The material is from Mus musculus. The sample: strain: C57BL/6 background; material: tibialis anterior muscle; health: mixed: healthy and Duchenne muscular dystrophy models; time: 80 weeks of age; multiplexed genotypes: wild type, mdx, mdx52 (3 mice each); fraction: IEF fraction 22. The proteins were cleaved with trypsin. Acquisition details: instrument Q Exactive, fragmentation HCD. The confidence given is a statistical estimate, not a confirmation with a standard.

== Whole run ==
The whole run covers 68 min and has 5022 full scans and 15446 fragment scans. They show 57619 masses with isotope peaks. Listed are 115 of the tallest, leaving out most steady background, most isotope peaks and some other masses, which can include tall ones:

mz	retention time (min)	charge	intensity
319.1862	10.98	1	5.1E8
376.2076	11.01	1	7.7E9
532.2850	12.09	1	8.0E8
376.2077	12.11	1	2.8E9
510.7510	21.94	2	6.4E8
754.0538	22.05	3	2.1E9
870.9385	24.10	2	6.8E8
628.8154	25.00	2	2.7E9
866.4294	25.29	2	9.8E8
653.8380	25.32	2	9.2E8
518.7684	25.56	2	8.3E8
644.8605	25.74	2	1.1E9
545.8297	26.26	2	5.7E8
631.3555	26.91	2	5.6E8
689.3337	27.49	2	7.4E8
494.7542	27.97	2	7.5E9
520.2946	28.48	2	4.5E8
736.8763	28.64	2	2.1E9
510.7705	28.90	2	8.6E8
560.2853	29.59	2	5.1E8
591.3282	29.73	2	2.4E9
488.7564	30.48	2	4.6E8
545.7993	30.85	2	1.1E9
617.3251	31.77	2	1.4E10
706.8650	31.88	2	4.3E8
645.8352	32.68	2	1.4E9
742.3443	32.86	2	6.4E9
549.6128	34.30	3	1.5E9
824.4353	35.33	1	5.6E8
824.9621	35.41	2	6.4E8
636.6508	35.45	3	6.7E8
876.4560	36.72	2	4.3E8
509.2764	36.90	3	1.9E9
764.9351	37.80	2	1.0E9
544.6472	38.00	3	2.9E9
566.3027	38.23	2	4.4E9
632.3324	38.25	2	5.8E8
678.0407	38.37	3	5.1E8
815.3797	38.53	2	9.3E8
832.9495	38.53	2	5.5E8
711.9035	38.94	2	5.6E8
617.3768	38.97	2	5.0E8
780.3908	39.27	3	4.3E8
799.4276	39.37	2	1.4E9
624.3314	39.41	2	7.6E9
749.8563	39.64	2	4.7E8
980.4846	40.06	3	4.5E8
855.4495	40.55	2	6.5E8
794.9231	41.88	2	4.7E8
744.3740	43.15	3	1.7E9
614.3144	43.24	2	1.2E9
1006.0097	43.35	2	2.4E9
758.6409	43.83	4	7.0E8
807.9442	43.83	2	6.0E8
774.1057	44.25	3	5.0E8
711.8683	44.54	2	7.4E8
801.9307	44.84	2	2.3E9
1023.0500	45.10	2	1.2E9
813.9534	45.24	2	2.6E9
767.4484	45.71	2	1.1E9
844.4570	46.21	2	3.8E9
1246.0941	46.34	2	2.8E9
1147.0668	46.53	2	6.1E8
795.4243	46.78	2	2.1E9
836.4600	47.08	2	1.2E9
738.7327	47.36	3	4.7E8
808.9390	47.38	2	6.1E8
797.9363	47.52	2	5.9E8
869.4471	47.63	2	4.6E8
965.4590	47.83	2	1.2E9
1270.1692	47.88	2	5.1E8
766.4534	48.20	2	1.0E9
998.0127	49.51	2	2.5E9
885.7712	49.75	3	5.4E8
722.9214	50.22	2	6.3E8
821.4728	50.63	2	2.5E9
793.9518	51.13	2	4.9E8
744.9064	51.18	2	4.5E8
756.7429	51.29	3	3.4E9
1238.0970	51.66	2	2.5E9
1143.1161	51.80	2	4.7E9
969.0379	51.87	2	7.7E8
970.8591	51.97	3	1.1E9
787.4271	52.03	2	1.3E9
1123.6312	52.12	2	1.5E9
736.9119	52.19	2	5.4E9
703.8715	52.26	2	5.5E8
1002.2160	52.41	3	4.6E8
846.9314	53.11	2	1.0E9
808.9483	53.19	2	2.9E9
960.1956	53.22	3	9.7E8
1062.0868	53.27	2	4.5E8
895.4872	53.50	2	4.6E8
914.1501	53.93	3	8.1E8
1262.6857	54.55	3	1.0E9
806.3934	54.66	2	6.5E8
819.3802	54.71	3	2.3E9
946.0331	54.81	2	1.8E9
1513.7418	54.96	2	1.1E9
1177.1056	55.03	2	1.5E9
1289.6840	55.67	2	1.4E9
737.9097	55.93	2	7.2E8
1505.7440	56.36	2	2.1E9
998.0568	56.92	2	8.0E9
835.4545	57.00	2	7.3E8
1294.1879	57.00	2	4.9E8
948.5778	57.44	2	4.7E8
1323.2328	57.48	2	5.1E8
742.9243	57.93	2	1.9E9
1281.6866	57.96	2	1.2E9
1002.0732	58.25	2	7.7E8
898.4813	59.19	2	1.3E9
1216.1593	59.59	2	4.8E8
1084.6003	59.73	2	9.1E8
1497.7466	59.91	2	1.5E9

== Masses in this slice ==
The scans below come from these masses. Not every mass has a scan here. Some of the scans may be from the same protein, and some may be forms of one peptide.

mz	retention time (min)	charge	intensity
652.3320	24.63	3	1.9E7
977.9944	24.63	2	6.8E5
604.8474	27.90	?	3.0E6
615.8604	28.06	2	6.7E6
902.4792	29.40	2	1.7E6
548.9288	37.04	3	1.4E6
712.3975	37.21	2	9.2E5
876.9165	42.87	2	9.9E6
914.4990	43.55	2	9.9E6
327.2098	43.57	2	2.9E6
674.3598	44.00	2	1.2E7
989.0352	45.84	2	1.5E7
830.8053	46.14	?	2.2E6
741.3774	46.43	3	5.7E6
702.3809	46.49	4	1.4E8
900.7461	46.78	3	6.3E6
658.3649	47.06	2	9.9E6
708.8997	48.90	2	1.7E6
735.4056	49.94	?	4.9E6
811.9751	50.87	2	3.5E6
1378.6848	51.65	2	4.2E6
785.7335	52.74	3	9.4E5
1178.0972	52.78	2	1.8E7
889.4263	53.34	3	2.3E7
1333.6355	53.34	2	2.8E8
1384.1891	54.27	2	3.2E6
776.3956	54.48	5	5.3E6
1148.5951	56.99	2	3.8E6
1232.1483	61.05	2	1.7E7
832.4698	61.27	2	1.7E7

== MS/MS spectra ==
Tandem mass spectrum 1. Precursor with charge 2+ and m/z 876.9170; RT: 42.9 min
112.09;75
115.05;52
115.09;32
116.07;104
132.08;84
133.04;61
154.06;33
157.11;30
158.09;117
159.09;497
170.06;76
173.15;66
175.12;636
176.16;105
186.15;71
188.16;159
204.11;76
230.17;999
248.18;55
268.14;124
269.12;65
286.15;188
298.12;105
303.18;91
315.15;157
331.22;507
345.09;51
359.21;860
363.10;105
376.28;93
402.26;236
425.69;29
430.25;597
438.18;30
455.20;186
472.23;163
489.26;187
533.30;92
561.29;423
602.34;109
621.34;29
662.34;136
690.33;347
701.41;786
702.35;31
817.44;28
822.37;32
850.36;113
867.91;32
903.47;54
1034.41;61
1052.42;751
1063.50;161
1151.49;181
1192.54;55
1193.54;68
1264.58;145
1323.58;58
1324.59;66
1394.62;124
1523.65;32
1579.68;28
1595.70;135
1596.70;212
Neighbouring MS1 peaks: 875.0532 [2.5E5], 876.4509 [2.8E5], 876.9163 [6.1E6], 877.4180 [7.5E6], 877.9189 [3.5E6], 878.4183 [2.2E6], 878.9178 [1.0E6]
Shortlist:
1. [TMT6plex]-EAMEC[Carbamidomethyl]SDVIWQR: 99%
From: LanC-like protein 2 (Lancl2, Q9JJK2)
Marked peaks:
m/z 175.12: y1
m/z 303.18: y2
m/z 489.26: y3
m/z 602.34: y4
m/z 701.41: y5
m/z 903.47: y7
m/z 1063.50: y8
m/z 1192.54: y9
m/z 1323.58: y10
m/z 1394.62: y11
m/z 359.21: b1
m/z 430.25: b2
m/z 561.29: b3
m/z 690.33: b4
m/z 850.36: b5
m/z 1052.42: b7
m/z 1151.49: b8
m/z 1264.58: b9
m/z 157.11: y1-H2O
m/z 158.09: y1-NH3
m/z 286.15: y2-NH3
m/z 472.23: y3-NH3
m/z 1034.41: b7-H2O
m/z 331.22: a1
m/z 402.26: a2
m/z 533.30: a3
m/z 662.34: a4
m/z 822.37: a5
m/z 867.91: p-H2O++
m/z 315.15: WQ internal
m/z 345.09: C[Carbamidomethyl]SD-H2O internal
m/z 363.10: C[Carbamidomethyl]SD internal
m/z 112.09: imm R-NH3
m/z 133.04: imm C(cam)
m/z 159.09: imm W
m/z 230.17: cleaved tag
m/z 1193.54: y9 isotope
m/z 1324.59: y10 isotope

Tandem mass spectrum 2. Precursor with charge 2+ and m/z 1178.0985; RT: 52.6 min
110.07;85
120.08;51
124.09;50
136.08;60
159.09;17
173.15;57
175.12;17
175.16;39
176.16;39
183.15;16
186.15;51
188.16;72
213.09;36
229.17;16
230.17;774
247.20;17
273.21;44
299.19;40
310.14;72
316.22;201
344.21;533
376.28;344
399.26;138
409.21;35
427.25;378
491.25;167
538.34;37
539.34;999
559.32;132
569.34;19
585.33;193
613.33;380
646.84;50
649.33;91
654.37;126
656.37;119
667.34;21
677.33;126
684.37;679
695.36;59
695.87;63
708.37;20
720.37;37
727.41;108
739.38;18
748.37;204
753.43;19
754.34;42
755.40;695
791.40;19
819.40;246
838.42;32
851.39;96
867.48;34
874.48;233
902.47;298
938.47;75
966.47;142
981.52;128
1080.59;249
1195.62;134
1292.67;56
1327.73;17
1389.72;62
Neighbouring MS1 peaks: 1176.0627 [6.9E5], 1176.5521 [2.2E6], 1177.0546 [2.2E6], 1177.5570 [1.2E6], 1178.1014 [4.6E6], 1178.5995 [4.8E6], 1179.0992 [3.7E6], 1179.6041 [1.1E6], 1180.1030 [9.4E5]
Shortlist:
1. [TMT6plex]-NM[Oxidation]WAAFPPDVGGNVDYK[TMT6plex]: 99%
From: Myosin regulatory light chain 11 (Myl11, P97457)
Marked peaks:
m/z 376.28: y1
m/z 539.34: y2
m/z 654.37: y3
m/z 753.43: y4
m/z 867.48: y5
m/z 981.52: y7
m/z 1080.59: y8
m/z 1195.62: y9
m/z 1292.67: y10
m/z 646.84: y10++
m/z 1389.72: y11
m/z 695.36: y11++
m/z 344.21: b1
m/z 491.25: b2
m/z 677.33: b3
m/z 748.37: b4
m/z 819.40: b5
m/z 966.47: b6
m/z 427.25: b2-CH4SO
m/z 613.33: b3-CH4SO
m/z 684.37: b4-CH4SO
m/z 755.40: b5-CH4SO
m/z 902.47: b6-CH4SO
m/z 316.22: a1
m/z 649.33: a3
m/z 720.37: a4
m/z 791.40: a5
m/z 938.47: a6
m/z 213.09: PD internal
m/z 310.14: PPD internal
m/z 409.21: PPDV internal
m/z 120.08: imm F
m/z 136.08: imm Y
m/z 159.09: imm W
m/z 230.17: cleaved tag
m/z 695.87: y11++ isotope

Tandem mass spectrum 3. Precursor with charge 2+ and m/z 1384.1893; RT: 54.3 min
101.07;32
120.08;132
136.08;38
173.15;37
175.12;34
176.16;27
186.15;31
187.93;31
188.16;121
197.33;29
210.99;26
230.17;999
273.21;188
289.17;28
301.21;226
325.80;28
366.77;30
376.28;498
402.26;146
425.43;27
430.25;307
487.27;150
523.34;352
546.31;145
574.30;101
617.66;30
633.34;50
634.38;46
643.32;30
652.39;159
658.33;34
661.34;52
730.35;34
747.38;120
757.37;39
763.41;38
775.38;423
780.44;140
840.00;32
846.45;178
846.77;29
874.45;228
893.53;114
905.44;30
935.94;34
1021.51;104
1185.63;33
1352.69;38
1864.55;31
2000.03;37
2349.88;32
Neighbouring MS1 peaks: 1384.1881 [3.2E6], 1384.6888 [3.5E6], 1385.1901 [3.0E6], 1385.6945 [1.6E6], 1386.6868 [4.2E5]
Shortlist:
1. [TMT6plex]-AEGSSNVFSM[Oxidation]FDQTQIQEFK[TMT6plex]: 99%
From: Myosin regulatory light chain 11 (Myl11, P97457)
Marked peaks:
m/z 376.28: y1
m/z 523.34: y2
m/z 652.39: y3
m/z 780.44: y4
m/z 893.53: y5
m/z 301.21: b1
m/z 430.25: b2
m/z 487.27: b3
m/z 574.30: b4
m/z 661.34: b5
m/z 775.38: b6
m/z 874.45: b7
m/z 1021.51: b8
m/z 634.38: y3-H2O
m/z 763.41: y4-NH3
m/z 643.32: b5-H2O
m/z 757.37: b6-H2O
m/z 273.21: a1
m/z 402.26: a2
m/z 546.31: a4
m/z 633.34: a5
m/z 747.38: a6
m/z 846.45: a7
m/z 101.07: imm Q
m/z 120.08: imm F
m/z 230.17: cleaved tag

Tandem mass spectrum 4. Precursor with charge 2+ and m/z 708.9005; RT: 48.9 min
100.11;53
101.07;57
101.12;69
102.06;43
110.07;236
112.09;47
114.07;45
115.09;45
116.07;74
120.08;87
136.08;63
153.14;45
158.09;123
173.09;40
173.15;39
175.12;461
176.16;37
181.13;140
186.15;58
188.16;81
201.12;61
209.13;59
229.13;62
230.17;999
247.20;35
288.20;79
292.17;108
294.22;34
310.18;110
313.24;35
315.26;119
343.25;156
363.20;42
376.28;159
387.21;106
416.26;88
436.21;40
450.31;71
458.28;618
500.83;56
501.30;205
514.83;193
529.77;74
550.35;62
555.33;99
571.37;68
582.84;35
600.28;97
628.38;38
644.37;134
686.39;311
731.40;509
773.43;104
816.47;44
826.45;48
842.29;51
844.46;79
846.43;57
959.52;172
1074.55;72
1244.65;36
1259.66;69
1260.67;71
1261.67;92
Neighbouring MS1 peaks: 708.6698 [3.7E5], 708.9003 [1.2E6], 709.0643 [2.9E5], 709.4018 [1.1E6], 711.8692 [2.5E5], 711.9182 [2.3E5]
Shortlist:
1. [TMT6plex]-LDIDSAP[Oxidation]ITAR: 60%
From: Pyruvate kinase PKM (Pkm, P52480), if the peptide is right
Marked peaks:
m/z 175.12: y1
m/z 644.37: y6
m/z 731.40: y7
m/z 846.43: y8
m/z 959.52: y9
m/z 1074.55: y10
m/z 343.25: b1
m/z 458.28: b2
m/z 571.37: b3
m/z 686.39: b4
m/z 773.43: b5
m/z 844.46: b6
m/z 158.09: y1-NH3
m/z 229.13: y2-NH3
m/z 555.33: y5-H2O
m/z 826.45: b6-H2O
m/z 315.26: a1
m/z 816.47: a6
m/z 173.09: TA internal
m/z 112.09: imm R-NH3
m/z 230.17: cleaved tag

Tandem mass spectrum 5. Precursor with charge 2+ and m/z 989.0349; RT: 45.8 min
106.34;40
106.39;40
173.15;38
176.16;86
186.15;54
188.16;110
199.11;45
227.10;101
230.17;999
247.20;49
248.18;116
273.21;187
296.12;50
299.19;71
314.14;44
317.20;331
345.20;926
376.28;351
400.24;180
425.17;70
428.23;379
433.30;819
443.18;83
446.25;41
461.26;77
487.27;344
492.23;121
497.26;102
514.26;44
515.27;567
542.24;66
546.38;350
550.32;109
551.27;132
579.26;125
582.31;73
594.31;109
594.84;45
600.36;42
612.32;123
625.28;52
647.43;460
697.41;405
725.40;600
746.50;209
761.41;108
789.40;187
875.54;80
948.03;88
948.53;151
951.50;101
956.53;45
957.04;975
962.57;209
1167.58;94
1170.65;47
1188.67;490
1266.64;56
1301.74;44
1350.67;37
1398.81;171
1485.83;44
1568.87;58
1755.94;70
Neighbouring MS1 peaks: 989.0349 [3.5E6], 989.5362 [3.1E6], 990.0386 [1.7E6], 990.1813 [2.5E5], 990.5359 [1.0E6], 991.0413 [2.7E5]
Shortlist:
1. [TMT6plex]-DM[Oxidation]SPLPESEVTLGK[TMT6plex]: 99%
From: Microtubule-associated protein 4 (Map4, P27546)
Marked peaks:
m/z 376.28: y1
m/z 433.30: y2
m/z 546.38: y3
m/z 647.43: y4
m/z 746.50: y5
m/z 875.54: y6
m/z 962.57: y7
m/z 1188.67: y9
m/z 594.84: y9++
m/z 1301.74: y10
m/z 1398.81: y11
m/z 1485.83: y12
m/z 345.20: b1
m/z 492.23: b2
m/z 579.26: b3
m/z 789.40: b5
m/z 1170.65: y9-H2O
m/z 1568.87: y13-CH4SO
m/z 428.23: b2-CH4SO
m/z 515.27: b3-CH4SO
m/z 612.32: b4-CH4SO
m/z 725.40: b5-CH4SO
m/z 951.50: b7-CH4SO
m/z 1167.58: b9-CH4SO
m/z 1266.64: b10-CH4SO
m/z 317.20: a1
m/z 551.27: a3
m/z 761.41: a5
m/z 957.04: p-CH4SO++
m/z 199.11: PE-CO internal
m/z 227.10: PE internal
m/z 296.12: PES-H2O internal
m/z 314.14: PES internal
m/z 443.18: PESE internal
m/z 542.24: PESEV internal
m/z 230.17: cleaved tag

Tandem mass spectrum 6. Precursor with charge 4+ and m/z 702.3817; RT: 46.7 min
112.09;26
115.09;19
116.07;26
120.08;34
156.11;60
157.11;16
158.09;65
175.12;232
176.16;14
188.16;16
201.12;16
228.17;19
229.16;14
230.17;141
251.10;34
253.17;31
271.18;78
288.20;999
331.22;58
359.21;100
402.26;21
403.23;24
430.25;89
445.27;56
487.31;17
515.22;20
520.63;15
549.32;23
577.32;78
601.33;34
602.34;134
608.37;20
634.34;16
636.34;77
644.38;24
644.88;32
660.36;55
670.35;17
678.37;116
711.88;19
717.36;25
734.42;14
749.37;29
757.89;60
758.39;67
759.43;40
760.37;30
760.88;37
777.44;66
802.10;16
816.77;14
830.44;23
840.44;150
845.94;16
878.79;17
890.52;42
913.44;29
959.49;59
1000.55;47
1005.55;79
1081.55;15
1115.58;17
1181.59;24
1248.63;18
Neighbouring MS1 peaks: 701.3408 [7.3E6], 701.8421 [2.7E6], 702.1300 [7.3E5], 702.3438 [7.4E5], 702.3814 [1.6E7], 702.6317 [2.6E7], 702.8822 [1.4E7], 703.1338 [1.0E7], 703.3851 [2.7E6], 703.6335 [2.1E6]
Shortlist:
1. [TMT6plex]-EAFTVIDQN[Deamidated]RDGIIDK[TMT6plex]EDLR: 80%
2. [TMT6plex]-EAFTVIDQ[Deamidated]NRDGIIDK[TMT6plex]EDLR: 20%
From: Myosin regulatory light chain 11 (Myl11, P97457)
Marked peaks under the best match:
m/z 175.12: y1
m/z 288.20: y2
m/z 403.23: y3
m/z 445.27: y5++
m/z 644.38: y9++
m/z 601.33: y13+++
m/z 816.77: y19+++
m/z 359.21: b1
m/z 430.25: b2
m/z 577.32: b3
m/z 678.37: b4
m/z 777.44: b5
m/z 890.52: b6
m/z 1005.55: b7
m/z 1248.63: b9
m/z 959.49: b15++
m/z 802.10: b17+++
m/z 840.44: b18+++
m/z 157.11: y1-H2O
m/z 158.09: y1-NH3
m/z 271.18: y2-NH3
m/z 660.36: b4-H2O
m/z 759.43: b5-H2O
m/z 331.22: a1
m/z 402.26: a2
m/z 549.32: a3
m/z 201.12: TV internal
m/z 487.31: K[TMT6plex]E internal
m/z 515.22: DQN[Deamidated]R internal
m/z 602.34: DK[TMT6plex]E internal
m/z 717.36: DK[TMT6plex]ED internal
m/z 112.09: imm R-NH3
m/z 120.08: imm F
m/z 230.17: cleaved tag
m/z 644.88: y9++ isotope

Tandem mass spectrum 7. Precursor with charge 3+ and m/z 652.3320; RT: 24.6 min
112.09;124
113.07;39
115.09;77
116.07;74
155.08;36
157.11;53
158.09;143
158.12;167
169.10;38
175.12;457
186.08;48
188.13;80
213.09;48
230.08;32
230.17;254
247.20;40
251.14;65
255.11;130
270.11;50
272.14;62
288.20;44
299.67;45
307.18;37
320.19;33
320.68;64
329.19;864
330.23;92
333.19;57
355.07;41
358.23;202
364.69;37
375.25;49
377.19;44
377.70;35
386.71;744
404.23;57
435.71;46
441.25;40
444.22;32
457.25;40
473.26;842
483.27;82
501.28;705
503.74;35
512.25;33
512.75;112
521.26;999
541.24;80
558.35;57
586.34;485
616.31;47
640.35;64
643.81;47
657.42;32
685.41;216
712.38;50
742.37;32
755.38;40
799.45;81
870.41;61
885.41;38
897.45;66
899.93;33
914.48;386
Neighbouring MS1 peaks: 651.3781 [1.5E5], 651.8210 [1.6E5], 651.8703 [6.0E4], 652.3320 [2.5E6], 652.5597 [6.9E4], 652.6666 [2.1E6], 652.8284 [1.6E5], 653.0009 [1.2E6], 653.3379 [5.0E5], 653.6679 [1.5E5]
Shortlist:
1. [TMT6plex]-QDLVNDGPDDRPAGTR: 99%
From: PDZ and LIM domain protein 3 (Pdlim3, A0A1B0GSX6)
Marked peaks:
m/z 175.12: y1
m/z 333.19: y3
m/z 404.23: y4
m/z 501.28: y5
m/z 251.14: y5++
m/z 329.19: y6++
m/z 386.71: y7++
m/z 444.22: y8++
m/z 521.26: y10++
m/z 358.23: b1
m/z 473.26: b2
m/z 586.34: b3
m/z 685.41: b4
m/z 799.45: b5
m/z 914.48: b6
m/z 157.11: y1-H2O
m/z 158.09: y1-NH3
m/z 483.27: y5-H2O
m/z 640.35: y6-NH3
m/z 320.19: y6-H2O++
m/z 320.68: y6-NH3++
m/z 755.38: y7-NH3
m/z 377.70: y7-H2O++
m/z 870.41: y8-NH3
m/z 435.71: y8-NH3++
m/z 512.25: y10-H2O++
m/z 512.75: y10-NH3++
m/z 897.45: b6-NH3
m/z 330.23: a1
m/z 558.35: a3
m/z 657.42: a4
m/z 155.08: GP internal
m/z 169.10: PA internal
m/z 213.09: PD internal
m/z 230.08: ND internal
m/z 270.11: DGP internal
m/z 272.14: DR internal
m/z 112.09: imm R-NH3
m/z 230.17: cleaved tag

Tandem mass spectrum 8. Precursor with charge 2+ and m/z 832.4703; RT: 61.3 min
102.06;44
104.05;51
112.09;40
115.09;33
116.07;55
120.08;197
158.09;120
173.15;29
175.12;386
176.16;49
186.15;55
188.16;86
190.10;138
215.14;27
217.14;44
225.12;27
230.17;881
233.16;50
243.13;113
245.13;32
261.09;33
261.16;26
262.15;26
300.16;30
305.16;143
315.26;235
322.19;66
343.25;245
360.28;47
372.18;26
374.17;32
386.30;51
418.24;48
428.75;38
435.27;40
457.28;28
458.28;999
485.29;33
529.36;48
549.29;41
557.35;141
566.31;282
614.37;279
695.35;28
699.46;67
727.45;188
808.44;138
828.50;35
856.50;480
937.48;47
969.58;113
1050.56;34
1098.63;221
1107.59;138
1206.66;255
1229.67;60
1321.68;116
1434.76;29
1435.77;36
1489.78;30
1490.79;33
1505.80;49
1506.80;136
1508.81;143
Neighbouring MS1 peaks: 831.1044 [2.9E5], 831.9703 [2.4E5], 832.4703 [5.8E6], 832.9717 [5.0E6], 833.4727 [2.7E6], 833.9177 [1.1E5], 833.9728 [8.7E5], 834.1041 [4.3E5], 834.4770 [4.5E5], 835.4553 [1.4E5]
Shortlist:
1. [TMT6plex]-LDVGLELEMLFR: 99%
From: Sarcalumenin (Srl, Q7TQ48)
Marked peaks:
m/z 175.12: y1
m/z 322.19: y2
m/z 435.27: y3
m/z 566.31: y4
m/z 695.35: y5
m/z 808.44: y6
m/z 937.48: y7
m/z 1050.56: y8
m/z 1107.59: y9
m/z 1206.66: y10
m/z 1321.68: y11
m/z 343.25: b1
m/z 458.28: b2
m/z 557.35: b3
m/z 614.37: b4
m/z 727.45: b5
m/z 856.50: b6
m/z 969.58: b7
m/z 1098.63: b8
m/z 1229.67: b9
m/z 158.09: y1-NH3
m/z 305.16: y2-NH3
m/z 418.24: y3-NH3
m/z 549.29: y4-NH3
m/z 315.26: a1
m/z 529.36: a3
m/z 699.46: a5
m/z 828.50: a6
m/z 215.14: LE-CO internal
m/z 217.14: ML-CO internal
m/z 225.12: LE-H2O internal
m/z 233.16: LF-CO internal
m/z 243.13: LE internal
m/z 245.13: ML internal
m/z 261.09: EM internal
m/z 261.16: LF internal
m/z 300.16: GLE internal
m/z 372.18: ELE internal
m/z 374.17: LEM internal
m/z 102.06: imm E
m/z 104.05: imm M
m/z 112.09: imm R-NH3
m/z 120.08: imm F
m/z 230.17: cleaved tag

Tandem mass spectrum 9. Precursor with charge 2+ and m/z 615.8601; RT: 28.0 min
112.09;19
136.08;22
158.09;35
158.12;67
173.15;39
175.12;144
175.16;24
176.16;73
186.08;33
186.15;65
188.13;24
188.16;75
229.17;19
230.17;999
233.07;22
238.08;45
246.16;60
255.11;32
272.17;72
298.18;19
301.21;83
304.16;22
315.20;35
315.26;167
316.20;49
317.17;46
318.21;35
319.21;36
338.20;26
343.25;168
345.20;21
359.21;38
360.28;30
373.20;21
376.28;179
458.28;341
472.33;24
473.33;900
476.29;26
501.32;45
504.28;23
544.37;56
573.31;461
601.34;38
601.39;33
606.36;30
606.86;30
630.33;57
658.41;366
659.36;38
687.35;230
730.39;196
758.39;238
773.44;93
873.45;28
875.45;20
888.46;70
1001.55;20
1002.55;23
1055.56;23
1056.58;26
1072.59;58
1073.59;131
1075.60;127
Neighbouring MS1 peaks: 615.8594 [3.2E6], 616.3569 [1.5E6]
Shortlist:
1. [TMT6plex]-LDDGGAPK[TMT6plex]: 99%
From: Succinate dehydrogenase assembly factor 1, mitochondrial (Sdhaf1, Q3U276)
Marked peaks:
m/z 376.28: y1
m/z 473.33: y2
m/z 544.37: y3
m/z 601.39: y4
m/z 658.41: y5
m/z 773.44: y6
m/z 888.46: y7
m/z 343.25: b1
m/z 458.28: b2
m/z 573.31: b3
m/z 630.33: b4
m/z 687.35: b5
m/z 758.39: b6
m/z 315.26: a1
m/z 659.36: a5
m/z 730.39: a6
m/z 606.86: p-H2O++
m/z 230.17: cleaved tag

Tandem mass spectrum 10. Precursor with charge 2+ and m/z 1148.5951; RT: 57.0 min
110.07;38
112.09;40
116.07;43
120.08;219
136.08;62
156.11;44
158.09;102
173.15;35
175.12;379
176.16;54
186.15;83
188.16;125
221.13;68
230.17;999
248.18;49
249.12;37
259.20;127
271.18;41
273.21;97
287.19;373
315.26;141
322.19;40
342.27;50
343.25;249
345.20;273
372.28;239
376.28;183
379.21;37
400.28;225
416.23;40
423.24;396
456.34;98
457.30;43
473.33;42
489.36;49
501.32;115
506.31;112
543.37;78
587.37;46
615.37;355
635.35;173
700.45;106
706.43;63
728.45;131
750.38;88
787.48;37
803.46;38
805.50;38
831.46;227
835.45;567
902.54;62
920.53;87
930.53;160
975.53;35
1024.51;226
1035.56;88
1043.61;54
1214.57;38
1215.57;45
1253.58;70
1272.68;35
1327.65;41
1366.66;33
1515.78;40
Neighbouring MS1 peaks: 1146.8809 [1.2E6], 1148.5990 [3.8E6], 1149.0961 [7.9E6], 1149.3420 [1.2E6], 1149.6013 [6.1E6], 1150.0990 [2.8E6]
Shortlist:
1. [TMT6plex]-GITNLCVIGGDGSLTGADTFR: 99%
From: ATP-dependent 6-phosphofructokinase, muscle type (Pfkm, P47857)
Marked peaks:
m/z 175.12: y1
m/z 322.19: y2
m/z 423.24: y3
m/z 1024.51: y10
m/z 1253.58: y13
m/z 1366.66: y14
m/z 287.19: b1
m/z 400.28: b2
m/z 501.32: b3
m/z 615.37: b4
m/z 728.45: b5
m/z 831.46: b6
m/z 930.53: b7
m/z 1043.61: b8
m/z 1272.68: b11
m/z 158.09: y1-NH3
m/z 259.20: a1
m/z 372.28: a2
m/z 473.33: a3
m/z 587.37: a4
m/z 700.45: a5
m/z 803.46: a6
m/z 902.54: a7
m/z 221.13: TF-CO internal
m/z 249.12: TF internal
m/z 112.09: imm R-NH3
m/z 120.08: imm F
m/z 230.17: cleaved tag

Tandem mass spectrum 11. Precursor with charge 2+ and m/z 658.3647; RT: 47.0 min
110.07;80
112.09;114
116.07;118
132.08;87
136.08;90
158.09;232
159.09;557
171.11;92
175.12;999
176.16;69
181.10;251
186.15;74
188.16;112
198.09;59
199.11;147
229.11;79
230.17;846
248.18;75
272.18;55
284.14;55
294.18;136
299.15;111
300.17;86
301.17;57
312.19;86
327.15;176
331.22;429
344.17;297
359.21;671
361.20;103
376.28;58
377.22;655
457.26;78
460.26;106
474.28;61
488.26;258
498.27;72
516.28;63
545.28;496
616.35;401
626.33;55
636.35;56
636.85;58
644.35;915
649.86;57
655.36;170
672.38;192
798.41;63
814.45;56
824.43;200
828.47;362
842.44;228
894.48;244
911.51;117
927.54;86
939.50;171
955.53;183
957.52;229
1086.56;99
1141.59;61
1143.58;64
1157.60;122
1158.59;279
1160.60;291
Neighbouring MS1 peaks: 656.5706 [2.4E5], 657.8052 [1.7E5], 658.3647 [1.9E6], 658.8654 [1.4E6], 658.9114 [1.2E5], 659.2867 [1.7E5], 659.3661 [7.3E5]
Shortlist:
1. [TMT6plex]-EEGVPTLWR: 99%
From: Mitochondrial 2-oxoglutarate/malate carrier protein (Slc25a11, Q9CR62)
Marked peaks:
m/z 175.12: y1
m/z 361.20: y2
m/z 474.28: y3
m/z 672.38: y5
m/z 828.47: y7
m/z 957.52: y8
m/z 359.21: b1
m/z 488.26: b2
m/z 545.28: b3
m/z 644.35: b4
m/z 842.44: b6
m/z 955.53: b7
m/z 158.09: y1-NH3
m/z 344.17: y2-NH3
m/z 457.26: y3-NH3
m/z 655.36: y5-NH3
m/z 377.22: y6-H2O++
m/z 939.50: y8-H2O
m/z 626.33: b4-H2O
m/z 824.43: b6-H2O
m/z 331.22: a1
m/z 460.26: a2
m/z 616.35: a4
m/z 814.45: a6
m/z 927.54: a7
m/z 171.11: PT-CO internal
m/z 181.10: PT-H2O internal
m/z 199.11: PT internal
m/z 272.18: LW-CO internal
m/z 294.18: PTL-H2O internal
m/z 300.17: LW internal
m/z 312.19: PTL internal
m/z 498.27: PTLW internal
m/z 112.09: imm R-NH3
m/z 159.09: imm W
m/z 230.17: cleaved tag

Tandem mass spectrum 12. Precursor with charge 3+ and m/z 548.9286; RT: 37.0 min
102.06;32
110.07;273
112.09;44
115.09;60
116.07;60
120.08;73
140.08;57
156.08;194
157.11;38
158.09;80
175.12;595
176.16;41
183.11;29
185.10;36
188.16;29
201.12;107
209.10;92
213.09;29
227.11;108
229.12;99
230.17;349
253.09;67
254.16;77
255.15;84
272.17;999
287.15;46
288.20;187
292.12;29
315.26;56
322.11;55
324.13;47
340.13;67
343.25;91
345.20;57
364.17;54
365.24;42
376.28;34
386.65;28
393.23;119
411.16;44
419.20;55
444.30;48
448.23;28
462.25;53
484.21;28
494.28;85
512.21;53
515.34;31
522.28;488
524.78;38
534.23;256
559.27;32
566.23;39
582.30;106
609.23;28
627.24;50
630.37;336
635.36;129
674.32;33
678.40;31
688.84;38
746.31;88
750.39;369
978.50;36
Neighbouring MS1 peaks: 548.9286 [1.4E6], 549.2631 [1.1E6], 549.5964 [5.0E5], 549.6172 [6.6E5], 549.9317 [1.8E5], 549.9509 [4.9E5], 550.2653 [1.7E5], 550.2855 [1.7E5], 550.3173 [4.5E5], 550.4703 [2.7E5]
Shortlist:
1. [TMT6plex]-YEIDLDTSDHAH: 99%
From: ATP-dependent 6-phosphofructokinase, muscle type (Pfkm, P47857)
Marked peaks:
m/z 156.08: y1
m/z 227.11: y2
m/z 364.17: y3
m/z 566.23: y5
m/z 393.23: b1
m/z 522.28: b2
m/z 635.36: b3
m/z 750.39: b4
m/z 978.50: b6
m/z 209.10: y2-H2O
m/z 365.24: a1
m/z 494.28: a2
m/z 322.11: SDH-H2O internal
m/z 324.13: DHA internal
m/z 340.13: SDH internal
m/z 411.16: SDHA internal
m/z 102.06: imm E
m/z 110.07: imm H
m/z 230.17: cleaved tag

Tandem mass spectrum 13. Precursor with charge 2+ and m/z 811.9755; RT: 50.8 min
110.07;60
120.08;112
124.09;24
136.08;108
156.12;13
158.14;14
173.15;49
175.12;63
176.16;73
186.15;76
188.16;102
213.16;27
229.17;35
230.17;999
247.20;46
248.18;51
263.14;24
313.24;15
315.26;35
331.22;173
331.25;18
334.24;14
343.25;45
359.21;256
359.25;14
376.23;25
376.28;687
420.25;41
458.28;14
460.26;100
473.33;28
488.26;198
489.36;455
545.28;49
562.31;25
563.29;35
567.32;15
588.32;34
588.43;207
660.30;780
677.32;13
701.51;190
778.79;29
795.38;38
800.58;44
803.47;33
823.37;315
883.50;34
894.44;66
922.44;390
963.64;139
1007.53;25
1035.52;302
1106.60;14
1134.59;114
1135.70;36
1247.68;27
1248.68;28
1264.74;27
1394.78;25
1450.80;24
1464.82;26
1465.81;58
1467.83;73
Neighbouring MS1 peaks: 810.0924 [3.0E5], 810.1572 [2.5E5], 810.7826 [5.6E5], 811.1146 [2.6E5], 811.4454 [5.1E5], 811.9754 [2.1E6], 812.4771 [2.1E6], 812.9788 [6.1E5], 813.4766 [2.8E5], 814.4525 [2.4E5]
Shortlist:
1. [TMT6plex]-EEGDYVLVLK[TMT6plex]: 99%
From: Malectin (Mlec, Q6ZQI3)
Marked peaks:
m/z 376.28: y1
m/z 489.36: y2
m/z 588.43: y3
m/z 701.51: y4
m/z 800.58: y5
m/z 963.64: y6
m/z 1135.70: y8
m/z 1264.74: y9
m/z 359.21: b1
m/z 488.26: b2
m/z 545.28: b3
m/z 660.30: b4
m/z 823.37: b5
m/z 922.44: b6
m/z 1035.52: b7
m/z 1134.59: b8
m/z 1247.68: b9
m/z 359.25: y1-NH3
m/z 331.22: a1
m/z 460.26: a2
m/z 795.38: a5
m/z 894.44: a6
m/z 1007.53: a7
m/z 1106.60: a8
m/z 213.16: VL internal
m/z 263.14: YV internal
m/z 376.23: YVL internal
m/z 136.08: imm Y
m/z 230.17: cleaved tag
m/z 1248.68: b9 isotope

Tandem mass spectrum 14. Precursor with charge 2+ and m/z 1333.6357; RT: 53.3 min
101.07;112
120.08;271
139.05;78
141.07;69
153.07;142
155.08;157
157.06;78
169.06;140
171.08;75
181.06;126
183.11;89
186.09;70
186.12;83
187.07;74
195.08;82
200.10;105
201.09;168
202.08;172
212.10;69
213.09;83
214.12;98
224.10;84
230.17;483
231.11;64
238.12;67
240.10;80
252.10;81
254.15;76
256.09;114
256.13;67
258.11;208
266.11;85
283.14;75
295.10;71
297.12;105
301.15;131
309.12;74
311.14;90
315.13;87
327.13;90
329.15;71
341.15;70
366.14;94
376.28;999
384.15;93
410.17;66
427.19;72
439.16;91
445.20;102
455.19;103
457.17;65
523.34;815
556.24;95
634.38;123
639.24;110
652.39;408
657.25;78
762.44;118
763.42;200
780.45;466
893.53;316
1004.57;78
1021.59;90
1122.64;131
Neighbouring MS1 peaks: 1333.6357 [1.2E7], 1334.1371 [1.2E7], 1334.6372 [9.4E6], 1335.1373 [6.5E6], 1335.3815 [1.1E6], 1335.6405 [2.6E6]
Relative to scan 3, this peptide measures about 101.11 Da lighter. Shared peaks include that scan's y1, y2, y3, y4 and y5. Moved by the same mass: scan 3's b1 to 200.10 (b3 here), b2 to 329.15 (b4 here).
Shortlist:
1. AGAEGSSNVFSM[Oxidation]FDQTQIQEFK[TMT6plex]: 90%
From: Myosin regulatory light chain 11 (Myl11, P97457)
Marked peaks:
m/z 376.28: y1
m/z 523.34: y2
m/z 652.39: y3
m/z 780.45: y4
m/z 893.53: y5
m/z 1021.59: y6
m/z 1122.64: y7
m/z 200.10: b3
m/z 329.15: b4
m/z 634.38: y3-H2O
m/z 762.44: y4-H2O
m/z 763.42: y4-NH3
m/z 1004.57: y6-NH3
m/z 311.14: b4-H2O
m/z 455.19: b6-H2O
m/z 657.25: b8-NH3
m/z 101.07: a2
m/z 301.15: a4
m/z 169.06: EG-H2O internal
m/z 186.12: NV-CO internal
m/z 187.07: EG internal
m/z 201.09: AE internal
m/z 202.08: SN internal
m/z 214.12: NV internal
m/z 240.10: QE-H2O internal
m/z 258.11: QE internal
m/z 315.13: GAEG internal
m/z 120.08: imm F
m/z 230.17: cleaved tag

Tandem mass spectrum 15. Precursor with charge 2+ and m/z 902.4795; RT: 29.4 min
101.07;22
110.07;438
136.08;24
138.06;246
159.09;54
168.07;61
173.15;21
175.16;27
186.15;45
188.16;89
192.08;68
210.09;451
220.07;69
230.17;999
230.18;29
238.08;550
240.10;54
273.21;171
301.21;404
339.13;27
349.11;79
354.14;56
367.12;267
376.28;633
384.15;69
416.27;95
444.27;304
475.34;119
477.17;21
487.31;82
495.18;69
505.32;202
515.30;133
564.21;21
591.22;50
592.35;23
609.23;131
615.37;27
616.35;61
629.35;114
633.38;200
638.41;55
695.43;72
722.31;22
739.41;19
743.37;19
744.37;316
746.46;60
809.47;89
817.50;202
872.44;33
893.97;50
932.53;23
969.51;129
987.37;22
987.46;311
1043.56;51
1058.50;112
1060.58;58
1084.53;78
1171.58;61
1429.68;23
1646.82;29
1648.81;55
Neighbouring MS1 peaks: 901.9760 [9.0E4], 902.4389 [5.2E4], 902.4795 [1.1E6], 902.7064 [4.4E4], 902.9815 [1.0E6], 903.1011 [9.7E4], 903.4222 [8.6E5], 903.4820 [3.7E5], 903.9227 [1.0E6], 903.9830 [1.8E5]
Shortlist:
1. [TMT6plex]-AE[Methyl]ANDQDAIQEK[TMT6plex]: 90%
From: Myotilin (Myot, Q9JIF9)
Marked peaks:
m/z 376.28: y1
m/z 505.32: y2
m/z 633.38: y3
m/z 746.46: y4
m/z 817.50: y5
m/z 932.53: y6
m/z 1060.58: y7
m/z 301.21: b1
m/z 444.27: b2
m/z 515.30: b3
m/z 629.35: b4
m/z 744.37: b5
m/z 872.44: b6
m/z 987.46: b7
m/z 1058.50: b8
m/z 1171.58: b9
m/z 615.37: y3-H2O
m/z 616.35: y3-NH3
m/z 1043.56: y7-NH3
m/z 743.37: y11-H2O++
m/z 273.21: a1
m/z 416.27: a2
m/z 487.31: a3
m/z 893.97: p-NH3++
m/z 101.07: imm Q
m/z 230.17: cleaved tag

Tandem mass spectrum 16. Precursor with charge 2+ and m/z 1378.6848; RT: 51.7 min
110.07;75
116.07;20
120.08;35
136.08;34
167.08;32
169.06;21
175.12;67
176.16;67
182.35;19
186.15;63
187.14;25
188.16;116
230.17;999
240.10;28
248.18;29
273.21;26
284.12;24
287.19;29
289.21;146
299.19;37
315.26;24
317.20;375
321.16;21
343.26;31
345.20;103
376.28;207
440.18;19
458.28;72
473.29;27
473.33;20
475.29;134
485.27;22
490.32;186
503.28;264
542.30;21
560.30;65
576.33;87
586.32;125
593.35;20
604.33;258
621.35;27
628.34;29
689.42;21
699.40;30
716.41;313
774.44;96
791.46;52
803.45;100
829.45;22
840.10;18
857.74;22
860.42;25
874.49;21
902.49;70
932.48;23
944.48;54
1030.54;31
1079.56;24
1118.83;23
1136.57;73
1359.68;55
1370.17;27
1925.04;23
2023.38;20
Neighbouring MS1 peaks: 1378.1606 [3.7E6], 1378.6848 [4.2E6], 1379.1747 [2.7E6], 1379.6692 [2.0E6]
Shortlist:
1. [TMT6plex]-SWTLGQQEAEMEGFESPENK[TMT6plex] with an M+1 precursor: 90%
From: EH domain binding protein 1-like 1 (Ehbp1l1, E9QP49)
Marked peaks:
m/z 376.28: y1
m/z 490.32: y2
m/z 716.41: y4
m/z 803.45: y5
m/z 932.48: y6
m/z 1079.56: y7
m/z 1136.57: y8
m/z 317.20: b1
m/z 503.28: b2
m/z 604.33: b3
m/z 774.44: b5
m/z 902.49: b6
m/z 1359.68: b10
m/z 473.29: y2-NH3
m/z 485.27: b2-H2O
m/z 586.32: b3-H2O
m/z 699.40: b4-H2O
m/z 289.21: a1
m/z 475.29: a2
m/z 576.33: a3
m/z 874.49: a6
m/z 120.08: imm F
m/z 230.17: cleaved tag

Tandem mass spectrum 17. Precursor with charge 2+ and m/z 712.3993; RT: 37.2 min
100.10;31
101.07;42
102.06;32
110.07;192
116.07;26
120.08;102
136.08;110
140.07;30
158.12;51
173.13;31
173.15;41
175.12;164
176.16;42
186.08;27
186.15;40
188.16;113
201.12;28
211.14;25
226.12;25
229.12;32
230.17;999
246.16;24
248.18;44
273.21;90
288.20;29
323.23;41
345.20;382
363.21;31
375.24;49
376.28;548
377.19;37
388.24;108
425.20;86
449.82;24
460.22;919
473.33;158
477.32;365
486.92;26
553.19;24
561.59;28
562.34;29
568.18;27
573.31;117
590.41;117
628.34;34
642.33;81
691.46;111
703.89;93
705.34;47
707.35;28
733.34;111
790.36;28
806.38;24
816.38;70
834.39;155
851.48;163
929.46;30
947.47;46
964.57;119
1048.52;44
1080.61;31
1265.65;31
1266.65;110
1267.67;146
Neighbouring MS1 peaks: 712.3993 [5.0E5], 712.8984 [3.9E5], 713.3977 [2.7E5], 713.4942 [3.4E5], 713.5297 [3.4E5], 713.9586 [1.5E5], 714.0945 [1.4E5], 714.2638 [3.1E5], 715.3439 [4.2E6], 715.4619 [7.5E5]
Shortlist:
1. [TMT6plex]-DDIC[Carbamidomethyl]TITK[TMT6plex]: 99%
From: Di-N-acetylchitobiase (Ctbs, Q8R242)
Marked peaks:
m/z 376.28: y1
m/z 477.32: y2
m/z 590.41: y3
m/z 691.46: y4
m/z 851.48: y5
m/z 964.57: y6
m/z 345.20: b1
m/z 460.22: b2
m/z 573.31: b3
m/z 733.34: b4
m/z 834.39: b5
m/z 947.47: b6
m/z 1048.52: b7
m/z 816.38: b5-H2O
m/z 929.46: b6-H2O
m/z 705.34: a4
m/z 703.89: p-NH3++
m/z 201.12: DI-CO internal
m/z 229.12: DI internal
m/z 230.17: cleaved tag

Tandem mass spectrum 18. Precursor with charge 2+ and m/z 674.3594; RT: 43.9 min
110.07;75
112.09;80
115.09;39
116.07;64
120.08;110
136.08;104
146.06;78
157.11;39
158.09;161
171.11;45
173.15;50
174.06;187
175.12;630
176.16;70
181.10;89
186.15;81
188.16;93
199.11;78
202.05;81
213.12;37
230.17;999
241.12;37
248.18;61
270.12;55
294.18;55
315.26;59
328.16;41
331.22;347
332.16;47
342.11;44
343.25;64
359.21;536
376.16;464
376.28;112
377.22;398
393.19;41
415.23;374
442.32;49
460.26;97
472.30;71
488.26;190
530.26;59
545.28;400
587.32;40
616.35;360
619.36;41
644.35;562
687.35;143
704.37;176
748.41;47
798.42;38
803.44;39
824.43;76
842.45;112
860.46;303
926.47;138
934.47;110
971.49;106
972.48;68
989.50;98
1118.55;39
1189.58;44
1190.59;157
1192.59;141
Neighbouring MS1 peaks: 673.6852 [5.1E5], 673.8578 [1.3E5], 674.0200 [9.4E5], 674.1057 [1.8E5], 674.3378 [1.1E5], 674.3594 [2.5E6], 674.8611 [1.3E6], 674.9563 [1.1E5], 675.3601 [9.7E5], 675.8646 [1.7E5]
Compared with scan 11, the neutral mass is about 31.99 Da heavier. Recurring here: scan 11's b1, b2, b3, b4, b6 and y1. Moved by the same mass: scan 11's y2 to 393.19, y5 to 704.37, y7 to 860.46, y8 to 989.50.
Shortlist:
1. [TMT6plex]-EEGVPTLW[Dioxidation]R: 90%
From: Mitochondrial 2-oxoglutarate/malate carrier protein (Slc25a11, Q9CR62)
Marked peaks:
m/z 175.12: y1
m/z 393.19: y2
m/z 704.37: y5
m/z 803.44: y6
m/z 860.46: y7
m/z 989.50: y8
m/z 359.21: b1
m/z 488.26: b2
m/z 545.28: b3
m/z 644.35: b4
m/z 842.45: b6
m/z 157.11: y1-H2O
m/z 158.09: y1-NH3
m/z 376.16: y2-NH3
m/z 687.35: y5-NH3
m/z 971.49: y8-H2O
m/z 972.48: y8-NH3
m/z 824.43: b6-H2O
m/z 331.22: a1
m/z 460.26: a2
m/z 616.35: a4
m/z 171.11: PT-CO internal
m/z 181.10: PT-H2O internal
m/z 199.11: PT internal
m/z 332.16: LW[Dioxidation] internal
m/z 530.26: PTLW[Dioxidation] internal
m/z 112.09: imm R-NH3
m/z 230.17: cleaved tag

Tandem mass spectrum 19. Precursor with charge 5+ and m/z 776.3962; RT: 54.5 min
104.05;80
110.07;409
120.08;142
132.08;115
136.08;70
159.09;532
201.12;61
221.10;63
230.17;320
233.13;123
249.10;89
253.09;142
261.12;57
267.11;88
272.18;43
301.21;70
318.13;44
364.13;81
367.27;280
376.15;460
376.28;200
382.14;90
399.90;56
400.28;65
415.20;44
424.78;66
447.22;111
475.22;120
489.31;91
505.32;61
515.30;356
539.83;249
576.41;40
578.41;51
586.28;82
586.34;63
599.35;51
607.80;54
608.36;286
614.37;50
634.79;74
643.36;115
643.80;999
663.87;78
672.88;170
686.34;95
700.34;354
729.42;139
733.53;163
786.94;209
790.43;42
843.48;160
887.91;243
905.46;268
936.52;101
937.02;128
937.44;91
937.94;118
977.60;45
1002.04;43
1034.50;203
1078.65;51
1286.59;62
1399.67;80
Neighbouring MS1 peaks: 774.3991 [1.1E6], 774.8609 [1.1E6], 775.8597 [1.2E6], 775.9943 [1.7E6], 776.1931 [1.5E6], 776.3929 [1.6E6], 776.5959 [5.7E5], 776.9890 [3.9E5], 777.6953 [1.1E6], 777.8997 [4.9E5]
Shortlist:
1. [TMT6plex]-AVDAGFDEHDIPYDVMWLDIEHTEDK[TMT6plex]K[TMT6plex] with an M+2 precursor: 99%
From: Neutral alpha-glucosidase C (Ganc, Q8BVW0)
Marked peaks:
m/z 376.28: y1
m/z 733.53: y2
m/z 367.27: y2++
m/z 424.78: y3++
m/z 977.60: y4
m/z 489.31: y4++
m/z 1078.65: y5
m/z 539.83: y5++
m/z 608.36: y6++
m/z 672.88: y7++
m/z 729.42: y8++
m/z 786.94: y9++
m/z 843.48: y10++
m/z 936.52: y11++
m/z 1002.04: y12++
m/z 301.21: b1
m/z 400.28: b2
m/z 515.30: b3
m/z 586.34: b4
m/z 643.36: b5
m/z 790.43: b6
m/z 905.46: b7
m/z 1034.50: b8
m/z 586.28: b9++
m/z 1286.59: b10
m/z 643.80: b10++
m/z 1399.67: b11
m/z 700.34: b11++
m/z 887.91: b14++
m/z 937.44: b15++
m/z 599.35: y6-H2O++
m/z 663.87: y7-H2O++
m/z 634.79: b10-H2O++
m/z 233.13: PY-CO internal
m/z 249.10: EH-H2O internal
m/z 253.09: HD internal
m/z 261.12: PY internal
m/z 267.11: EH internal
m/z 318.13: MW internal
m/z 364.13: DEH-H2O internal
m/z 376.15: PYD internal
m/z 382.14: DEH internal
m/z 415.20: WLD internal
m/z 475.22: PYDV internal
m/z 104.05: imm M
m/z 110.07: imm H
m/z 120.08: imm F
m/z 136.08: imm Y
m/z 159.09: imm W
m/z 230.17: cleaved tag
m/z 937.02: y11++ isotope
m/z 937.94: b15++ isotope

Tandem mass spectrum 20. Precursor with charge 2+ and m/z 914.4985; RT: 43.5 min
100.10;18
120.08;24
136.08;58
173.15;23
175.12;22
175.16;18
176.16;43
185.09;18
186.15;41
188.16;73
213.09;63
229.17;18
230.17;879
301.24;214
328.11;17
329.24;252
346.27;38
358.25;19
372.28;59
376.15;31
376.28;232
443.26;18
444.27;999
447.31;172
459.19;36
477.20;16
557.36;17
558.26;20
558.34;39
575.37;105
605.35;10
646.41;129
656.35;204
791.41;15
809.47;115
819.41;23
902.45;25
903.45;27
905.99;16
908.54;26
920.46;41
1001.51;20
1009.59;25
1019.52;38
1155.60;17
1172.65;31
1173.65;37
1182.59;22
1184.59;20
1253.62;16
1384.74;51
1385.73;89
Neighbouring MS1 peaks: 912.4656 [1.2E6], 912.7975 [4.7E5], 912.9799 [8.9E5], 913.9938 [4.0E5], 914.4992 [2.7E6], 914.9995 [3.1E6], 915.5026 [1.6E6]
Shortlist:
1. [TMT6plex]-VDPDYTVYAQAK[TMT6plex]: 99%
From: Neutral alpha-glucosidase C (Ganc, Q8BVW0)
Marked peaks:
m/z 376.28: y1
m/z 447.31: y2
m/z 575.37: y3
m/z 646.41: y4
m/z 809.47: y5
m/z 908.54: y6
m/z 1009.59: y7
m/z 1172.65: y8
m/z 1384.74: y10
m/z 329.24: b1
m/z 444.27: b2
m/z 656.35: b4
m/z 819.41: b5
m/z 920.46: b6
m/z 1019.52: b7
m/z 1182.59: b8
m/z 1253.62: b9
m/z 557.36: y3-H2O
m/z 558.34: y3-NH3
m/z 902.45: b6-H2O
m/z 1001.51: b7-H2O
m/z 301.24: a1
m/z 905.99: p-NH3++
m/z 185.09: DP-CO internal
m/z 213.09: DP internal
m/z 328.11: DPD internal
m/z 376.15: PDY internal
m/z 477.20: PDYT internal
m/z 136.08: imm Y
m/z 230.17: cleaved tag
m/z 903.45: b6-H2O isotope
m/z 1173.65: y8 isotope

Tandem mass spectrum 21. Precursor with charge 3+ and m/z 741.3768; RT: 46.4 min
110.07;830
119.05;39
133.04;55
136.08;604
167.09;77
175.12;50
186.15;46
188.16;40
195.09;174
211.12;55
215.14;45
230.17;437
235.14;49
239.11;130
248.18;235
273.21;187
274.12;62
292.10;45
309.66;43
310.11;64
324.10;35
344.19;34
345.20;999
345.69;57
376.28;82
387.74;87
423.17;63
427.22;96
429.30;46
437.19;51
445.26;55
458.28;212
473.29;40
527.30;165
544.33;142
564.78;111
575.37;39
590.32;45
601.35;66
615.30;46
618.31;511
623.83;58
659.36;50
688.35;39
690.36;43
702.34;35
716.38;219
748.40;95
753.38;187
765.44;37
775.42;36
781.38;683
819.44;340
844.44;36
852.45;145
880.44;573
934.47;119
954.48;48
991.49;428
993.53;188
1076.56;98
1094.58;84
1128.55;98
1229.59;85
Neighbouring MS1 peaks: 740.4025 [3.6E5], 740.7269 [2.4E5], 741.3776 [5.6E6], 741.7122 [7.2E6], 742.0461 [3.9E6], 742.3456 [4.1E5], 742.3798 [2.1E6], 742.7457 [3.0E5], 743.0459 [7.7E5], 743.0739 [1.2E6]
Shortlist:
1. [TMT6plex]-N[Deamidated]IC[Carbamidomethyl]YVITHGDAK[TMT6plex]DQE: 99%
From: Myosin regulatory light chain 11 (Myl11, P97457)
Marked peaks:
m/z 748.40: y4
m/z 819.44: y5
m/z 934.47: y6
m/z 991.49: y7
m/z 1128.55: y8
m/z 564.78: y8++
m/z 1229.59: y9
m/z 615.30: y9++
m/z 345.20: b1
m/z 458.28: b2
m/z 618.31: b3
m/z 781.38: b4
m/z 880.44: b5
m/z 993.53: b6
m/z 1094.58: b7
m/z 702.34: b10++
m/z 1076.56: b7-H2O
m/z 590.32: a3
m/z 753.38: a4
m/z 852.45: a5
m/z 167.09: HG-CO internal
m/z 195.09: HG internal
m/z 211.12: TH-CO internal
m/z 215.14: IT internal
m/z 239.11: TH internal
m/z 274.12: IC[Carbamidomethyl] internal
m/z 310.11: HGD internal
m/z 324.10: C[Carbamidomethyl]Y internal
m/z 423.17: C[Carbamidomethyl]YV internal
m/z 429.30: AK[TMT6plex] internal
m/z 437.19: IC[Carbamidomethyl]Y internal
m/z 473.29: K[TMT6plex]D internal
m/z 544.33: DAK[TMT6plex] internal
m/z 601.35: K[TMT6plex]DQ internal
m/z 659.36: DAK[TMT6plex]D internal
m/z 110.07: imm H
m/z 133.04: imm C(cam)
m/z 136.08: imm Y
m/z 230.17: cleaved tag

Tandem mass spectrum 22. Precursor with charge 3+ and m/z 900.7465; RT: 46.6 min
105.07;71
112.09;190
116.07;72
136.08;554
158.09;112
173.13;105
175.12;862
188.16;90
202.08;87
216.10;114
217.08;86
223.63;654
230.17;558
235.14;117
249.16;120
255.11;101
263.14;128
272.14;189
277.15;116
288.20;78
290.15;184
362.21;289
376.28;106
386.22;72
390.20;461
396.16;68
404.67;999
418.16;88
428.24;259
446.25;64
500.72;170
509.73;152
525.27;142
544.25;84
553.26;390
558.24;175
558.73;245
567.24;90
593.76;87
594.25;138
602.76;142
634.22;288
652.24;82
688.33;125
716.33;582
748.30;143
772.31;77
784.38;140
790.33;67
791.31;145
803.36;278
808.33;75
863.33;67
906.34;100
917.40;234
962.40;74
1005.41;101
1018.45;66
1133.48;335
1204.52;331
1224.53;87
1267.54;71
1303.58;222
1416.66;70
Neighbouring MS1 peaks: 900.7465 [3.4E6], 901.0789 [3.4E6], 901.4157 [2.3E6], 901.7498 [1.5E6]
Shortlist:
1. [TMT6plex]-C[Carbamidomethyl]YYSNTDAVIYVVDSC[Carbamidomethyl]DRDR: 99%
From: ADP-ribosylation factor-like protein 1 (Arl1, P61211)
Marked peaks:
m/z 175.12: y1
m/z 290.15: y2
m/z 446.25: y3
m/z 223.63: y3++
m/z 808.33: y6
m/z 404.67: y6++
m/z 784.38: y13++
m/z 390.20: b1
m/z 553.26: b2
m/z 716.33: b3
m/z 803.36: b4
m/z 917.40: b5
m/z 1018.45: b6
m/z 1133.48: b7
m/z 1204.52: b8
m/z 1303.58: b9
m/z 1416.66: b10
m/z 158.09: y1-NH3
m/z 272.14: y2-H2O
m/z 428.24: y3-H2O
m/z 544.25: y4-NH3
m/z 790.33: y6-H2O
m/z 791.31: y6-NH3
m/z 396.16: y6-NH3++
m/z 906.34: y7-NH3
m/z 1005.41: y8-NH3
m/z 1267.54: y10-NH3
m/z 362.21: a1
m/z 525.27: a2
m/z 688.33: a3
m/z 202.08: SN internal
m/z 216.10: NT internal
m/z 217.08: TD internal
m/z 235.14: YV-CO internal
m/z 249.16: IY-CO internal
m/z 263.14: YV internal
m/z 277.15: IY internal
m/z 418.16: SNTD internal
m/z 112.09: imm R-NH3
m/z 136.08: imm Y
m/z 230.17: cleaved tag

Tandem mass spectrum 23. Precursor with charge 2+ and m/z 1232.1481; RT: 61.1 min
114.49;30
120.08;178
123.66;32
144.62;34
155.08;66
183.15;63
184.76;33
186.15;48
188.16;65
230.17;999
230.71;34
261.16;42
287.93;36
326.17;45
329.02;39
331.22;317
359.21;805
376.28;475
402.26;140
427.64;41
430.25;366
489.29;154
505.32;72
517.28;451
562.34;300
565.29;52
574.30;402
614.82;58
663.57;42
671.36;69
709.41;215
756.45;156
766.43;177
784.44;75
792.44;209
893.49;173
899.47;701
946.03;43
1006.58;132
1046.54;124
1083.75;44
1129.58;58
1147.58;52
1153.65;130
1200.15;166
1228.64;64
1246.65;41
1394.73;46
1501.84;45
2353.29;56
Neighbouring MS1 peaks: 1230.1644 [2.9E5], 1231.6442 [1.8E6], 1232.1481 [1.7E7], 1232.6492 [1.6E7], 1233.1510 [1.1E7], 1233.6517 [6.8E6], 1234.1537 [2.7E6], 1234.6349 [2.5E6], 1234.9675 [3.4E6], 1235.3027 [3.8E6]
Shortlist:
1. [TMT6plex]-EASGPIN[Deamidated]FTVFLTM[Oxidation]FGEK[TMT6plex]: 99%
From: Myosin regulatory light chain 11 (Myl11, P97457)
Marked peaks:
m/z 376.28: y1
m/z 505.32: y2
m/z 562.34: y3
m/z 709.41: y4
m/z 359.21: b1
m/z 430.25: b2
m/z 517.28: b3
m/z 574.30: b4
m/z 671.36: b5
m/z 784.44: b6
m/z 899.47: b7
m/z 1046.54: b8
m/z 1147.58: b9
m/z 1246.65: b10
m/z 792.44: y5-CH4SO
m/z 893.49: y6-CH4SO
m/z 1006.58: y7-CH4SO
m/z 1153.65: y8-CH4SO
m/z 766.43: b6-H2O
m/z 1129.58: b9-H2O
m/z 1228.64: b10-H2O
m/z 331.22: a1
m/z 402.26: a2
m/z 489.29: a3
m/z 756.45: a6
m/z 1200.15: p-CH4SO++
m/z 155.08: GP internal
m/z 261.16: FL internal
m/z 326.17: PIN[Deamidated] internal
m/z 120.08: imm F
m/z 230.17: cleaved tag

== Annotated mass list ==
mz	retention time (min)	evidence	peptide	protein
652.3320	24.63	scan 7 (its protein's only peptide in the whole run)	[TMT6plex]-QDLVNDGPDDRPAGTR	Pdlim3 (rests on one peptide)
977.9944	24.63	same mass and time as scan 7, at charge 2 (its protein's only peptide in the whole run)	[TMT6plex]-QDLVNDGPDDRPAGTR	Pdlim3 (rests on one peptide)
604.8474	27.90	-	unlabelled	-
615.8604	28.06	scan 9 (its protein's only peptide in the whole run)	[TMT6plex]-LDDGGAPK[TMT6plex]	Sdhaf1 (rests on one peptide)
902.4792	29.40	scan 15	[TMT6plex]-AE[Methyl]ANDQDAIQEK[TMT6plex]	Myot
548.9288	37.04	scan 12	[TMT6plex]-YEIDLDTSDHAH	Pfkm
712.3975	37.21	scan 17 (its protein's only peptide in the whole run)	[TMT6plex]-DDIC[Carbamidomethyl]TITK[TMT6plex]	Ctbs (rests on one peptide)
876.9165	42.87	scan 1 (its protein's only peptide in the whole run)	[TMT6plex]-EAMEC[Carbamidomethyl]SDVIWQR	Lancl2 (rests on one peptide)
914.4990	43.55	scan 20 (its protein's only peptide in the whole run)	[TMT6plex]-VDPDYTVYAQAK[TMT6plex]	Ganc (rests on one peptide)
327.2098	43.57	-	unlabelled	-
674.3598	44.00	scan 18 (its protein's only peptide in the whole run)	[TMT6plex]-EEGVPTLW[Dioxidation]R	Slc25a11 (rests on one peptide)
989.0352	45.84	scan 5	[TMT6plex]-DM[Oxidation]SPLPESEVTLGK[TMT6plex]	Map4
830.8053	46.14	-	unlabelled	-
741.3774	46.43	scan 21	[TMT6plex]-N[Deamidated]IC[Carbamidomethyl]YVITHGDAK[TMT6plex]DQE	Myl11
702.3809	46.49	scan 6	[TMT6plex]-EAFTVIDQN[Deamidated]RDGIIDK[TMT6plex]EDLR (site uncertain)	Myl11
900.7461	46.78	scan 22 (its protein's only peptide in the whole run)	[TMT6plex]-C[Carbamidomethyl]YYSNTDAVIYVVDSC[Carbamidomethyl]DRDR	Arl1 (rests on one peptide)
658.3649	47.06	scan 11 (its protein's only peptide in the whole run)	[TMT6plex]-EEGVPTLWR	Slc25a11 (rests on one peptide)
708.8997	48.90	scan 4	[TMT6plex]-LDIDSAP[Oxidation]ITAR (uncertain)	Pkm, if the peptide is right
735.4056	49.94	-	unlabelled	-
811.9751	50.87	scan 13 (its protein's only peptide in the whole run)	[TMT6plex]-EEGDYVLVLK[TMT6plex]	Mlec (rests on one peptide)
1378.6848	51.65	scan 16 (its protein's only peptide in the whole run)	[TMT6plex]-SWTLGQQEAEMEGFESPENK[TMT6plex] with an M+1 precursor	Ehbp1l1 (rests on one peptide)
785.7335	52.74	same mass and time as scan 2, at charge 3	[TMT6plex]-NM[Oxidation]WAAFPPDVGGNVDYK[TMT6plex]	Myl11
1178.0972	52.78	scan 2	[TMT6plex]-NM[Oxidation]WAAFPPDVGGNVDYK[TMT6plex]	Myl11
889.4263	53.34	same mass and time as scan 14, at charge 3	AGAEGSSNVFSM[Oxidation]FDQTQIQEFK[TMT6plex]	Myl11
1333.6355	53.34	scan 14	AGAEGSSNVFSM[Oxidation]FDQTQIQEFK[TMT6plex]	Myl11
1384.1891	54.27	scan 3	[TMT6plex]-AEGSSNVFSM[Oxidation]FDQTQIQEFK[TMT6plex]	Myl11
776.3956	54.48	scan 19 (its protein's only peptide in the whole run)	[TMT6plex]-AVDAGFDEHDIPYDVMWLDIEHTEDK[TMT6plex]K[TMT6plex] with an M+2 precursor	Ganc (rests on one peptide)
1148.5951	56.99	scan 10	[TMT6plex]-GITNLCVIGGDGSLTGADTFR	Pfkm
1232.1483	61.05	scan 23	[TMT6plex]-EASGPIN[Deamidated]FTVFLTM[Oxidation]FGEK[TMT6plex]	Myl11
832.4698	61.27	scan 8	[TMT6plex]-LDVGLELEMLFR	Srl

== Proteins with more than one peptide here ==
- Scans 2, 3, 6, 14, 21 and 23: 6 peptides of Myosin regulatory light chain 11 (Myl11, P97457). These scans cover residues 10-51, 73-90 and 138-169 of its 169 residues.
- Scans 10 and 12: 2 peptides of ATP-dependent 6-phosphofructokinase, muscle type (Pfkm, P47857). These scans cover residues 109-129 and 755-766 of its 780 residues.
- Scans 19 and 20: 2 peptides of Neutral alpha-glucosidase C (Ganc, Q8BVW0). These scans cover residues 364-390 and 426-437 of its 898 residues.